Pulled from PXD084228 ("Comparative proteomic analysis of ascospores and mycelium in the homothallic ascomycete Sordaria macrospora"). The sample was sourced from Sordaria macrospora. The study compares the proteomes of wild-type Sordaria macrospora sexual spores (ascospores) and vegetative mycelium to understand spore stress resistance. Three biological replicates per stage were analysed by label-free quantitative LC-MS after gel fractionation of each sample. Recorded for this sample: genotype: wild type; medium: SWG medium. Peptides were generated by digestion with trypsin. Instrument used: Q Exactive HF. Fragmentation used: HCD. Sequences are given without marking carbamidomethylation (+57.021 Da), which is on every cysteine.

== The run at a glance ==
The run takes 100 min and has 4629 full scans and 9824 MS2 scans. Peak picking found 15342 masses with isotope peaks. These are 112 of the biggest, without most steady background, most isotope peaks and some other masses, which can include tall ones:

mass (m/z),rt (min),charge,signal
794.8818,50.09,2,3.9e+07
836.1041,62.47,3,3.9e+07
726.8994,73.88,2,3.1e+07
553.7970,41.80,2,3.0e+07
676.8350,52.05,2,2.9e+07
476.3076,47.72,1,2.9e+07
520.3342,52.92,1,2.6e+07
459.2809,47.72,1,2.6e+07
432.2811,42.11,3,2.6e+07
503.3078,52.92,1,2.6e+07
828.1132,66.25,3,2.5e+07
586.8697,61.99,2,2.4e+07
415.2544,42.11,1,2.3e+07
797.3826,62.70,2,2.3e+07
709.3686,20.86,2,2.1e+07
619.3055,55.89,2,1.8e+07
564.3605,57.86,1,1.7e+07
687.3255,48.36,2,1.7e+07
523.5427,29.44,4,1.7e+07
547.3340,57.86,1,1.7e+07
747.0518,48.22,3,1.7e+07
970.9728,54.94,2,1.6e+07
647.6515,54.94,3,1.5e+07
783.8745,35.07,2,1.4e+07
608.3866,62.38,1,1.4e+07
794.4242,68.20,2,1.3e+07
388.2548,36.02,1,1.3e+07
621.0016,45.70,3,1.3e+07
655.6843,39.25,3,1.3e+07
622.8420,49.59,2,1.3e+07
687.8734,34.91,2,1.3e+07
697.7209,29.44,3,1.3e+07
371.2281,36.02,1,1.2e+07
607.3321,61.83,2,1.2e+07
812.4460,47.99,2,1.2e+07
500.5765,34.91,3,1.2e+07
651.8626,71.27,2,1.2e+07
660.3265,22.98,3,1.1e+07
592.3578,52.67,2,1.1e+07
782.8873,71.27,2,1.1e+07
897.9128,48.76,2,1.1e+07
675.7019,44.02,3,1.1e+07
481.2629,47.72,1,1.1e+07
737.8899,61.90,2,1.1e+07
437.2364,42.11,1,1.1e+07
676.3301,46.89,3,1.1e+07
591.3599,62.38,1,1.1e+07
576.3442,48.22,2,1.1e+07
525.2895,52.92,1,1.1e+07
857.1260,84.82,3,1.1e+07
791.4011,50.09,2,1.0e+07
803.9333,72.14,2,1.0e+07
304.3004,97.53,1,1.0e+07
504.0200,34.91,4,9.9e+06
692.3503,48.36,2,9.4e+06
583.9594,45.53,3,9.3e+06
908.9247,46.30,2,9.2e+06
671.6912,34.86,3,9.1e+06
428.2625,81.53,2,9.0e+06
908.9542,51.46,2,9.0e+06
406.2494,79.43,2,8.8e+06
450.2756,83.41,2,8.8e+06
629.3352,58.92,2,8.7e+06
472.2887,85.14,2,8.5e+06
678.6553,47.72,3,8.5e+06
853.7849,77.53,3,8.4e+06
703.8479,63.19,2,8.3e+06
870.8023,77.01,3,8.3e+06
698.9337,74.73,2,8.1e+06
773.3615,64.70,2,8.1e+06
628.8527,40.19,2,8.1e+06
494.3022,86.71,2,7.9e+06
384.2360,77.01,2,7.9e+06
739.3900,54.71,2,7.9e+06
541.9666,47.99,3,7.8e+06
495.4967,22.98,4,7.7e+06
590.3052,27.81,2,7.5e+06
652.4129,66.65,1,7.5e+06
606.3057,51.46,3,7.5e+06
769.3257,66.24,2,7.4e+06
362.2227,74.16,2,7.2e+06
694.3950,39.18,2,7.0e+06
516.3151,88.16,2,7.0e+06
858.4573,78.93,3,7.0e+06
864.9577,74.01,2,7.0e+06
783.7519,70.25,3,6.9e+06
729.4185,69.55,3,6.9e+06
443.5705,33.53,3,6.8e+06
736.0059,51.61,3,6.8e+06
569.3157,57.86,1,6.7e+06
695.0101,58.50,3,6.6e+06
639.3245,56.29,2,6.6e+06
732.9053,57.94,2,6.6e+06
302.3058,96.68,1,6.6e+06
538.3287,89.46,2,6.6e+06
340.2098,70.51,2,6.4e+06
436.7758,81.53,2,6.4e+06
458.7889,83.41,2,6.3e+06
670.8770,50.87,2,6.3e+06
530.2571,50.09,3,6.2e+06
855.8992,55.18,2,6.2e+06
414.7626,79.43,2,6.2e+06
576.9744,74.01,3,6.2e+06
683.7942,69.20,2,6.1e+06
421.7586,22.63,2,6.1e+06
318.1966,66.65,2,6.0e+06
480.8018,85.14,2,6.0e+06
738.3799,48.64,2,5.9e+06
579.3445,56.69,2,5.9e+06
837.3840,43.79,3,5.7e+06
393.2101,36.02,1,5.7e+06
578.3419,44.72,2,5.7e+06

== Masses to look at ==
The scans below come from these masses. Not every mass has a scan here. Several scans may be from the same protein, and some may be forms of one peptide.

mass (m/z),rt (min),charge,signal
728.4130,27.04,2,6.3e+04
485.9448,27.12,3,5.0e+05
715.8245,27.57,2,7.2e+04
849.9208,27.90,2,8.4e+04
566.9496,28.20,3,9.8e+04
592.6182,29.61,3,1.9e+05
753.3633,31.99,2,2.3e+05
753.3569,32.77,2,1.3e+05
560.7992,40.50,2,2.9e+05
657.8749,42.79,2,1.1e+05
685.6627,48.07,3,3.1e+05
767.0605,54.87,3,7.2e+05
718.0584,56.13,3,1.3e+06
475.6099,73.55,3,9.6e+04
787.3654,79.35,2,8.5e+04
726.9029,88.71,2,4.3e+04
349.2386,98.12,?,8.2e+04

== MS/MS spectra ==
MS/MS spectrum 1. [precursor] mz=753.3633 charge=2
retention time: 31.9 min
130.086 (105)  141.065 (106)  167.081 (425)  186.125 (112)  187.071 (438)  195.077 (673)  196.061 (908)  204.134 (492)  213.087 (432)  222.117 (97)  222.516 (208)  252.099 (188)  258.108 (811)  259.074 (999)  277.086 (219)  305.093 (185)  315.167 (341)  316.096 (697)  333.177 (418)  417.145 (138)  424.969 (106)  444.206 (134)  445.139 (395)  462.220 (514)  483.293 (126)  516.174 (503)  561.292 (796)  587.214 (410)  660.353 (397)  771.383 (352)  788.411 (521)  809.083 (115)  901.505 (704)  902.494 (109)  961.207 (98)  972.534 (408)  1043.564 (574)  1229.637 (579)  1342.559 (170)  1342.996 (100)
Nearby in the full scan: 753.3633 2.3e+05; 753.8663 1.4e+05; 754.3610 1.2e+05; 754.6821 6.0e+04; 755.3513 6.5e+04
Rank 1: EM[Oxidation]GEAALQVVEEGK - 99%
Source protein: Valine--tRNA ligase, mitochondrial (SMACR_05409, A0A8S8ZMW2)
Matched peaks: 259.074 is b2-H2O | 258.108 is internal GEA | 561.292 is y5 | 901.505 is y8 | 316.096 is b3-H2O | 1229.637 is y12 | 1043.564 is y10 | 788.411 is y7 | 462.220 is y4 | 516.174 is b5-H2O | 204.134 is y2 | 187.071 is internal GE | 213.087 is b2-CH4SO | 333.177 is y3 | 587.214 is b6-H2O | 972.534 is y9 | 660.353 is y6 | 445.139 is b4-H2O | 771.383 is y7-NH3 | 315.167 is y3-H2O | 277.086 is b2 | 1342.559 is b13-NH3 | 444.206 is y4-H2O | 186.125 is y2-H2O | 130.086 is y1-NH3

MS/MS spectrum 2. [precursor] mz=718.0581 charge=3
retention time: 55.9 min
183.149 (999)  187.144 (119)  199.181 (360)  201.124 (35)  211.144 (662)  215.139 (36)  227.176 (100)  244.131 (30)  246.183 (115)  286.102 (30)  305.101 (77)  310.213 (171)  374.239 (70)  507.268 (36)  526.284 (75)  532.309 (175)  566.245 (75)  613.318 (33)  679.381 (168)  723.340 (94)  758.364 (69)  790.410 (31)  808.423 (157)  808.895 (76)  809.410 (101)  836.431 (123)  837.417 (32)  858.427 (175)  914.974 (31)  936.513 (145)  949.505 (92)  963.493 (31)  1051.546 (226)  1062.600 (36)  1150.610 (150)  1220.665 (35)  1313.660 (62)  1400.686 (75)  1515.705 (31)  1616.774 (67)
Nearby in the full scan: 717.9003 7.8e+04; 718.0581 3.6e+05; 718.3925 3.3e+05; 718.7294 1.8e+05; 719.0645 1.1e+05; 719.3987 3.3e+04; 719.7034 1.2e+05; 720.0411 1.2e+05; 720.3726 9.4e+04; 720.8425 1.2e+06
Rank 1: LLPIVTDSYVDKEFGTGAVK - 99%
Source protein: Valine--tRNA ligase, mitochondrial (SMACR_05409, A0A8S8ZMW2)
Matched peaks: 183.149 is internal LP-CO | 211.144 is internal LP | 199.181 is a2 | 1051.546 is y10 | 858.427 is y16(2+) | 532.309 is y6 | 310.213 is internal PIV | 679.381 is y7 | 808.423 is y8 | 1150.610 is y11 | 936.513 is y9 | 246.183 is y2 | 227.176 is b2 | 808.895 is y15(2+) | 526.284 is y10(2+) | 1400.686 is y13 | 374.239 is y4 | 758.364 is y14(2+) | 1616.774 is y15 | 1313.660 is y12 | 201.124 is internal VT | 613.318 is internal PIVTDS | 914.974 is y17(2+) | 1515.705 is y14 | 790.410 is y8-H2O | 963.493 is y18(2+) | 244.131 is internal DK

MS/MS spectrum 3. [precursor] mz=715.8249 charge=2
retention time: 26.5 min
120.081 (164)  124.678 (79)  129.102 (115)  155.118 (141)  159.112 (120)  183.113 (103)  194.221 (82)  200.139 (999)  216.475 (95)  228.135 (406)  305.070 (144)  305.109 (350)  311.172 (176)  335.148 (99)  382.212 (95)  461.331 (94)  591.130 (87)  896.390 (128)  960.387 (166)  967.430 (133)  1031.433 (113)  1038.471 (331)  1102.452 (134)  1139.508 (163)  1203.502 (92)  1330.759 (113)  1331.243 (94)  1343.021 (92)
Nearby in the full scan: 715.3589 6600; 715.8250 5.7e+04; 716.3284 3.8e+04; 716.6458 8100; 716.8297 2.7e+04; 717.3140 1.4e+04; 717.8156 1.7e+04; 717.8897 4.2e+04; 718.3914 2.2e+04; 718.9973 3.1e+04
Rank 1: NLTAATM[Oxidation]ETFCR - 90%
Source protein: Valine--tRNA ligase, mitochondrial (SMACR_05409, A0A8S8ZMW2)
Matched peaks: 200.139 is a2 | 228.135 is b2 | 311.172 is b3-H2O | 960.387 is y7 | 120.081 is imm. F | 1139.508 is y10-CH4SO | 1102.452 is y9 | 967.430 is y8-CH4SO | 896.390 is y7-CH4SO | 1031.433 is y8 | 335.148 is y2 | 382.212 is b4-H2O | 1203.502 is y10

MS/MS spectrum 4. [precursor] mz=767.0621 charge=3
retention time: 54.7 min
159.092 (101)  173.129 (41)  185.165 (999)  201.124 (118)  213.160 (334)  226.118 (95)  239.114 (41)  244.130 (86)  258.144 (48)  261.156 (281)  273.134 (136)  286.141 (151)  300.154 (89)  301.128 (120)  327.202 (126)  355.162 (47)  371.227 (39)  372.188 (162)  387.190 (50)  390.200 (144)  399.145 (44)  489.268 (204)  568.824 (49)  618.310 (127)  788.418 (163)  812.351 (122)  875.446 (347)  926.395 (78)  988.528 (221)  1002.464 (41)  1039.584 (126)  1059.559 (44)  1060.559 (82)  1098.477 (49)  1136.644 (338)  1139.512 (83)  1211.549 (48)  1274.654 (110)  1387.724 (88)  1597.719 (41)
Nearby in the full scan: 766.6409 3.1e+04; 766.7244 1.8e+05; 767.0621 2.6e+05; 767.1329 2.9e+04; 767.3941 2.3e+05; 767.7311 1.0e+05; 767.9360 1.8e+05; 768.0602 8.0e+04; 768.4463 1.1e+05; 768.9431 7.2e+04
Rank 1: LVNWCTHLNTALSGLEVENK as its M+1 isotope - 98%
Source protein: Valine--tRNA ligase, mitochondrial (SMACR_05409, A0A8S8ZMW2)
Matched peaks: 185.165 is a2 | 875.446 is y8 | 213.160 is b2 | 261.156 is y2 | 988.528 is y9 | 489.268 is y4 | 788.418 is y7 | 372.188 is y3-H2O | 390.200 is y3 | 273.134 is internal NW-CO | 618.310 is y5 | 327.202 is b3 | 301.128 is internal NW | 201.124 is internal LS | 1274.654 is y12 | 159.092 is imm. W | 300.154 is internal GLE | 1387.724 is y13 | 244.130 is y2-NH3 | 1060.559 is y10 iso1 | 387.190 is internal SGLE | 258.144 is internal LSG | 1059.559 is y10 | 399.145 is internal CTH | 173.129 is internal LS-CO | 239.114 is internal TH | 371.227 is internal LSGL

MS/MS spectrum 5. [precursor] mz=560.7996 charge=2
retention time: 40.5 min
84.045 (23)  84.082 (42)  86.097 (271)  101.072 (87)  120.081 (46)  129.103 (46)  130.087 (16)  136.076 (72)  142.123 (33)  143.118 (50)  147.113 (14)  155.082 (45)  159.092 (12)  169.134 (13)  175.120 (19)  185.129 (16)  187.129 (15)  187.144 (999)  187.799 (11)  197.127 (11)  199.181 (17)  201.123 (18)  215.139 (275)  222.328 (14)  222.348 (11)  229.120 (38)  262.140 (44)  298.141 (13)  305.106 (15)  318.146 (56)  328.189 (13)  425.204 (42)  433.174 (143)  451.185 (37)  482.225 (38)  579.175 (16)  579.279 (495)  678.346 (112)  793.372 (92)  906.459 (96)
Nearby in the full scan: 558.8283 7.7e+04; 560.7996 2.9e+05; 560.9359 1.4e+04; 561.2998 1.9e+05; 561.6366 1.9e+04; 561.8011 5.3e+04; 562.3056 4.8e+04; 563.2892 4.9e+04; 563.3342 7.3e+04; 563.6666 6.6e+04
Rank 1: TLLDVPGYDK - 99%
Source protein: Valine--tRNA ligase, mitochondrial (SMACR_05409, A0A8S8ZMW2)
Matched peaks: 187.144 is a2 | 579.279 is y5 | 215.139 is b2 | 86.097 is imm. L/I | 433.174 is internal PGYD | 678.346 is y6 | 906.459 is y8 | 793.372 is y7 | 136.076 is imm. Y | 318.146 is internal PGY | 129.103 is y1-H2O | 155.082 is internal PG | 262.140 is y2 | 425.204 is y3 | 84.082 is imm. K-NH3 | 482.225 is y4 | 229.120 is internal LD | 201.123 is internal LD-CO | 130.087 is y1-NH3 | 147.113 is y1 | 328.189 is internal LDV | 197.127 is b2-H2O

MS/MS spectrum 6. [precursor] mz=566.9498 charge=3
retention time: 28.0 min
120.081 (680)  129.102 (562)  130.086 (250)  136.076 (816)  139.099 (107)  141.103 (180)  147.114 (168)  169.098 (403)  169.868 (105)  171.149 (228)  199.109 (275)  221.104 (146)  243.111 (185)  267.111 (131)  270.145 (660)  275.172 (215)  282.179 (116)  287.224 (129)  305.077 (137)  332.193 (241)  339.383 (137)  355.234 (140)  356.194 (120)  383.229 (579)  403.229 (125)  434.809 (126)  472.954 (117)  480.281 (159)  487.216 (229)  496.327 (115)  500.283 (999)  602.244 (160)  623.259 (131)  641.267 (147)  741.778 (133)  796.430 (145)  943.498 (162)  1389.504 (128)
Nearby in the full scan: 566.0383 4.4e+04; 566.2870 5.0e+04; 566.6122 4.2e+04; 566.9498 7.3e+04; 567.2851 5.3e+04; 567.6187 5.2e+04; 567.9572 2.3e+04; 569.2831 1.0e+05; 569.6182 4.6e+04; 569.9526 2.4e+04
Rank 1: TPALPPYEDNTPAGQK - 99%
Source protein: Valine--tRNA ligase, mitochondrial (SMACR_05409, A0A8S8ZMW2)
Matched peaks: 500.283 is y5 | 136.076 is imm. Y | 270.145 is b3 | 383.229 is b4 | 129.102 is y1-H2O | 169.098 is internal PA | 199.109 is b2 | 130.086 is y1-NH3 | 332.193 is y3 | 487.216 is internal PPYE | 275.172 is y2 | 141.103 is internal PA-CO | 147.114 is y1 | 602.244 is internal PPYED | 480.281 is b5 | 355.234 is a4 | 403.229 is y4

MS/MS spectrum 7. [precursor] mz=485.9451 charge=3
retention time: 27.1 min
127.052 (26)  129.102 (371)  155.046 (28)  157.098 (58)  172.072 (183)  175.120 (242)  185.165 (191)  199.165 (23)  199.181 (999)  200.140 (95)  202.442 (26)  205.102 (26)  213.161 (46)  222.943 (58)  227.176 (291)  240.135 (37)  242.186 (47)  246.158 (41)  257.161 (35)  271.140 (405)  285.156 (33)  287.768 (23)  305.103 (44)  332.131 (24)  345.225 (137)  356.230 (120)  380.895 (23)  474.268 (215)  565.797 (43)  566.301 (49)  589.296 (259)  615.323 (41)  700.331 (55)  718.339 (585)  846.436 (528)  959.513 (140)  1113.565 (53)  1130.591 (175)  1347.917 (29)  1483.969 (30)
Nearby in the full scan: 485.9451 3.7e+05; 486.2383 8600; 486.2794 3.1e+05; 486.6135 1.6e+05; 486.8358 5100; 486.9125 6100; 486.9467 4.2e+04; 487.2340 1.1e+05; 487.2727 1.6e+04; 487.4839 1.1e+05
Rank 1: LLVGNLKEDEVAR - 99%
Source protein: Valine--tRNA ligase, mitochondrial (SMACR_05409, A0A8S8ZMW2)
Matched peaks: 199.181 is a2 | 718.339 is y6 | 846.436 is y7 | 271.140 is internal VGN | 129.102 is internal VG-CO | 227.176 is b2 | 589.296 is y5 | 175.120 is y1 | 474.268 is y4 | 185.165 is internal LV-CO | 172.072 is internal GN | 1130.591 is y10 | 959.513 is y8 | 345.225 is y3 | 356.230 is internal NLK | 157.098 is internal VG | 700.331 is y6-H2O | 1113.565 is y10-NH3 | 566.301 is y10(2+) iso1 | 242.186 is internal LK | 213.161 is internal LV | 565.797 is y10(2+) | 615.323 is y11(2+) | 246.158 is y2 | 285.156 is internal GNL

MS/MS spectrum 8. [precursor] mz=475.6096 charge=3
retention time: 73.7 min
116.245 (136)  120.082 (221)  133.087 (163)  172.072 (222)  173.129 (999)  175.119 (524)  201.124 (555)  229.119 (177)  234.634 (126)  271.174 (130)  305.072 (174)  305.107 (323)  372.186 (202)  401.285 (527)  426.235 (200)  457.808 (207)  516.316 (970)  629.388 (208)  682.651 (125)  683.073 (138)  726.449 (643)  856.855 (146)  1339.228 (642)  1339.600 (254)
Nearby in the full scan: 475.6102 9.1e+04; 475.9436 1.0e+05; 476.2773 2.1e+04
Rank 1: SLGNVIDPLDIIR - 99%
Source protein: Valine--tRNA ligase, mitochondrial (SMACR_05409, A0A8S8ZMW2)
Matched peaks: 173.129 is a2 | 516.316 is y4 | 726.449 is y6 | 201.124 is b2 | 401.285 is y3 | 175.119 is y1 | 172.072 is internal GN | 629.388 is y5 | 372.186 is b4 | 229.119 is internal ID | 271.174 is y2-NH3

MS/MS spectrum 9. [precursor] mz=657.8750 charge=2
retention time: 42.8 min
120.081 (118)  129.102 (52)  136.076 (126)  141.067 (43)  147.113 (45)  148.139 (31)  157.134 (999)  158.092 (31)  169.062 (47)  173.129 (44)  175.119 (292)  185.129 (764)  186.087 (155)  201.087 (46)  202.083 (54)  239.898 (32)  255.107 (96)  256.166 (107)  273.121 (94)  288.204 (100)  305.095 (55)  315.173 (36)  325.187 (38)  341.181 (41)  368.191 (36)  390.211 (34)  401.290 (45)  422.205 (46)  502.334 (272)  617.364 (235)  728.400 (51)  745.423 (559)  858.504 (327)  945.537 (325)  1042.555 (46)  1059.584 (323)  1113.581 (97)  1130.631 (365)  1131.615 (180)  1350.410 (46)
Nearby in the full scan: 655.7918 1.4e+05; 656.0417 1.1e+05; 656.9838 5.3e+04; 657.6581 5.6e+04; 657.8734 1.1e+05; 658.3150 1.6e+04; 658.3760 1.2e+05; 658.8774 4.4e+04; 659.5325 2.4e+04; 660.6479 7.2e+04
Rank 1: ALANSLQDTLIR - 99%
Source protein: Valine--tRNA ligase, mitochondrial (SMACR_05409, A0A8S8ZMW2)
Matched peaks: 157.134 is a2 | 185.129 is b2 | 745.423 is y6 | 1130.631 is y10 | 858.504 is y7 | 945.537 is y8 | 1059.584 is y9 | 175.119 is y1 | 502.334 is y4 | 617.364 is y5 | 186.087 is internal AN | 256.166 is b3 | 288.204 is y2 | 1113.581 is y10-NH3 | 255.107 is internal ANS-H2O | 273.121 is internal ANS | 202.083 is internal NS | 728.400 is y6-NH3 | 1042.555 is y9-NH3 | 401.290 is y3 | 158.092 is y1-NH3

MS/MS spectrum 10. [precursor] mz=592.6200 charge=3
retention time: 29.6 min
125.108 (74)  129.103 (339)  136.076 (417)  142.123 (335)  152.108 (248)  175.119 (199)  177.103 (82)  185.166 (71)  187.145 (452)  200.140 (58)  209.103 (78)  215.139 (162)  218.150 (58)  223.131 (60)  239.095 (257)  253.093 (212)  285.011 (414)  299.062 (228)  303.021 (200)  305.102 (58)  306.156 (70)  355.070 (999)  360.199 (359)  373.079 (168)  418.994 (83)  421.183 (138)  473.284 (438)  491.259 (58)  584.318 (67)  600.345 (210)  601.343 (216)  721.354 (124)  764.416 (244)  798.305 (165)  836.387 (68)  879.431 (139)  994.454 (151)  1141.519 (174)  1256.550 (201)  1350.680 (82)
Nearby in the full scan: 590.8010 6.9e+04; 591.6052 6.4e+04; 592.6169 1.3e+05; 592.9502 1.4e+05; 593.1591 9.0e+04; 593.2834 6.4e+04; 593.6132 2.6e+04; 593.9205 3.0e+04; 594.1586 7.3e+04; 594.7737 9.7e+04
Rank 1: LTPAHDFN[Deamidated]DYQLGQR - 99%
Source protein: Valine--tRNA ligase, mitochondrial (SMACR_05409, A0A8S8ZMW2)
Matched peaks: 187.145 is a2 | 473.284 is y4 | 136.076 is imm. Y | 360.199 is y3 | 764.416 is y6 | 601.343 is y5 | 1256.550 is y10 | 175.119 is y1 | 1141.519 is y9 | 215.139 is b2 | 994.454 is y8 | 879.431 is y7 | 421.183 is internal PAHD | 306.156 is internal PAH | 584.318 is y5-NH3

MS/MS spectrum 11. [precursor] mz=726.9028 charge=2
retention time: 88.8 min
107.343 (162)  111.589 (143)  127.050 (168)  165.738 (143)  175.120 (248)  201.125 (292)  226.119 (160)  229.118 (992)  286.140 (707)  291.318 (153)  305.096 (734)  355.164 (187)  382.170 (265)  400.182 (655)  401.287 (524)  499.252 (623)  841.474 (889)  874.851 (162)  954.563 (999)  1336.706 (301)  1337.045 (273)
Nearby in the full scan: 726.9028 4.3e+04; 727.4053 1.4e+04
Rank 1: [Formyl]-SLGNVIDPLDIIR - 80%; or S[Formyl]LGNVIDPLDIIR - 5%
Source protein: Valine--tRNA ligase, mitochondrial (SMACR_05409, A0A8S8ZMW2)
Matched peaks for the first candidate: 954.563 is y8 | 229.118 is b2 | 841.474 is y7 | 286.140 is b3 | 400.182 is b4 | 499.252 is b5 | 401.287 is y3 | 201.125 is a2 | 382.170 is b4-H2O | 175.120 is y1

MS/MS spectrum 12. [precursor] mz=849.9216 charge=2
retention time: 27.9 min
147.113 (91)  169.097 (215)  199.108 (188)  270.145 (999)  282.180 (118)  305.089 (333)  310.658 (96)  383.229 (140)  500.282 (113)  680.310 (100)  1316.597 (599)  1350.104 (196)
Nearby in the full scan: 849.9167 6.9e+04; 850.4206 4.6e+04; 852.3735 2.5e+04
The same neutral mass as scan 6, in a different charge state and at about the same time. Recurring here: scan 6's b2, b3, b4, y1 and y5.
Rank 1: TPALPPYEDNTPAGQK - 90%
Source protein: Valine--tRNA ligase, mitochondrial (SMACR_05409, A0A8S8ZMW2)
Matched peaks: 270.145 is b3 | 169.097 is internal PA | 199.108 is b2 | 383.229 is b4 | 282.180 is internal PAL | 500.282 is y5 | 147.113 is y1

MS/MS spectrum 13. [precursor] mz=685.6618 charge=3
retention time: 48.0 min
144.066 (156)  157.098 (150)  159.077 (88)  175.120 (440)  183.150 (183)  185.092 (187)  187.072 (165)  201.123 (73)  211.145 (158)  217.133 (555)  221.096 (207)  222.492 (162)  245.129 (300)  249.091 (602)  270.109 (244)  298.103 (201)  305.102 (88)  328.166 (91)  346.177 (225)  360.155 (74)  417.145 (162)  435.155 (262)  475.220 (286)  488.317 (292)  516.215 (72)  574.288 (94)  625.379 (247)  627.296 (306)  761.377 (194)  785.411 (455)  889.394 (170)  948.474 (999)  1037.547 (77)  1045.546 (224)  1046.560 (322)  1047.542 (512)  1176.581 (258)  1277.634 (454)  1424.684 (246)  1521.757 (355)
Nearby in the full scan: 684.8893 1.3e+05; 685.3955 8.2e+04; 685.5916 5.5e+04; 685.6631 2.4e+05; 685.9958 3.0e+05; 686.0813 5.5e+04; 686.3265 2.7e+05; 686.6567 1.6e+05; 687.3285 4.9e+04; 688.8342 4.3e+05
Rank 1: M[Oxidation]TGEVPFTEVYCHSLIR - 99%
Source protein: Valine--tRNA ligase, mitochondrial (SMACR_05409, A0A8S8ZMW2)
Matched peaks: 948.474 is y7 | 249.091 is b2 | 217.133 is internal PF-CO | 1047.542 is y8 | 785.411 is y6 | 1277.634 is y10 | 175.120 is y1 | 1521.757 is y12 | 245.129 is internal PF | 488.317 is y4 | 475.220 is internal PFTE | 435.155 is b4 | 1176.581 is y9 | 625.379 is y5 | 1424.684 is y11 | 346.177 is internal PFT | 221.096 is a2 | 761.377 is y12(2+) | 185.092 is b2-CH4SO | 187.072 is internal GE | 417.145 is b4-H2O | 574.288 is internal PFTEV | 328.166 is internal PFT-H2O | 159.077 is internal TG | 201.123 is internal SL | 516.215 is b5-H2O

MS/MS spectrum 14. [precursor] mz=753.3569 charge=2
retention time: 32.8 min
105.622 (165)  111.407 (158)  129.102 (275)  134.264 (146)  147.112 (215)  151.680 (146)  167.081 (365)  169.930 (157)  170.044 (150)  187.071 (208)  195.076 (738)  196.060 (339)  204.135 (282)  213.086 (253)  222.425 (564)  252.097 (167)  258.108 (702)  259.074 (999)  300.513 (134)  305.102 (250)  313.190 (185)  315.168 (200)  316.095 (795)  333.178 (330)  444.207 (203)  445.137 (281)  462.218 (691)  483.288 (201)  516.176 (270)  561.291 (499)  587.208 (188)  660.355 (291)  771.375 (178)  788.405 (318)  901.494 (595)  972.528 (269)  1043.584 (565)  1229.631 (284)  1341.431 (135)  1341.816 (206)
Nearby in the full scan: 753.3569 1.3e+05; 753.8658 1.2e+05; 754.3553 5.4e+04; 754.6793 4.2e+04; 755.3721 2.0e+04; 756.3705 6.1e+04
Same precursor as scan 1. Recurring here: scan 1's y4, y5, y6, y7, y8, y9, y10 and y12.
Rank 1: EM[Oxidation]GEAALQVVEEGK - 90%
Source protein: Valine--tRNA ligase, mitochondrial (SMACR_05409, A0A8S8ZMW2)
Matched peaks: 259.074 is b2-H2O | 316.095 is b3-H2O | 258.108 is internal GEA | 462.218 is y4 | 901.494 is y8 | 1043.584 is y10 | 561.291 is y5 | 333.178 is y3 | 788.405 is y7 | 660.355 is y6 | 1229.631 is y12 | 204.135 is y2 | 445.137 is b4-H2O | 129.102 is y1-H2O | 516.176 is b5-H2O | 972.528 is y9 | 213.086 is b2-CH4SO | 147.112 is y1 | 187.071 is internal GE | 444.207 is y4-H2O | 315.168 is y3-H2O | 587.208 is b6-H2O | 771.375 is y7-NH3

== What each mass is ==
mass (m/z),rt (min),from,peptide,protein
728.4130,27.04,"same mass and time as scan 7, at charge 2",LLVGNLKEDEVAR,"Valine--tRNA ligase, mitochondrial (A0A8S8ZMW2)"
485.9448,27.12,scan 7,LLVGNLKEDEVAR,"Valine--tRNA ligase, mitochondrial (A0A8S8ZMW2)"
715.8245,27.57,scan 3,NLTAATM[Oxidation]ETFCR,"Valine--tRNA ligase, mitochondrial (A0A8S8ZMW2)"
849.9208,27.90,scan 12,TPALPPYEDNTPAGQK,"Valine--tRNA ligase, mitochondrial (A0A8S8ZMW2)"
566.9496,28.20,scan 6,TPALPPYEDNTPAGQK,"Valine--tRNA ligase, mitochondrial (A0A8S8ZMW2)"
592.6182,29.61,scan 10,LTPAHDFN[Deamidated]DYQLGQR,"Valine--tRNA ligase, mitochondrial (A0A8S8ZMW2)"
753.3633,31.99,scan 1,EM[Oxidation]GEAALQVVEEGK,"Valine--tRNA ligase, mitochondrial (A0A8S8ZMW2)"
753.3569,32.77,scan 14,EM[Oxidation]GEAALQVVEEGK,"Valine--tRNA ligase, mitochondrial (A0A8S8ZMW2)"
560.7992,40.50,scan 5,TLLDVPGYDK,"Valine--tRNA ligase, mitochondrial (A0A8S8ZMW2)"
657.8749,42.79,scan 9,ALANSLQDTLIR,"Valine--tRNA ligase, mitochondrial (A0A8S8ZMW2)"
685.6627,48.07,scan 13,M[Oxidation]TGEVPFTEVYCHSLIR,"Valine--tRNA ligase, mitochondrial (A0A8S8ZMW2)"
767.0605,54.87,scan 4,LVNWCTHLNTALSGLEVENK as its M+1 isotope,"Valine--tRNA ligase, mitochondrial (A0A8S8ZMW2)"
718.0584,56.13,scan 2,LLPIVTDSYVDKEFGTGAVK,"Valine--tRNA ligase, mitochondrial (A0A8S8ZMW2)"
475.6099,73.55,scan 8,SLGNVIDPLDIIR,"Valine--tRNA ligase, mitochondrial (A0A8S8ZMW2)"
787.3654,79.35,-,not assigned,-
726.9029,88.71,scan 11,[Formyl]-SLGNVIDPLDIIR (site uncertain),"Valine--tRNA ligase, mitochondrial (A0A8S8ZMW2)"
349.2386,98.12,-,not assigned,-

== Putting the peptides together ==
- Scans 1, 2, 3, 4, 5, 6, 7, 8, 9, 10, 11, 12, 13 and 14: 11 peptides of Valine--tRNA ligase, mitochondrial (SMACR_05409, A0A8S8ZMW2). These scans cover residues 104-119, 183-194, 278-289, 302-321, 327-336, 398-432, 510-523, 663-679, 689-701 and 712-724 of its 1086 residues.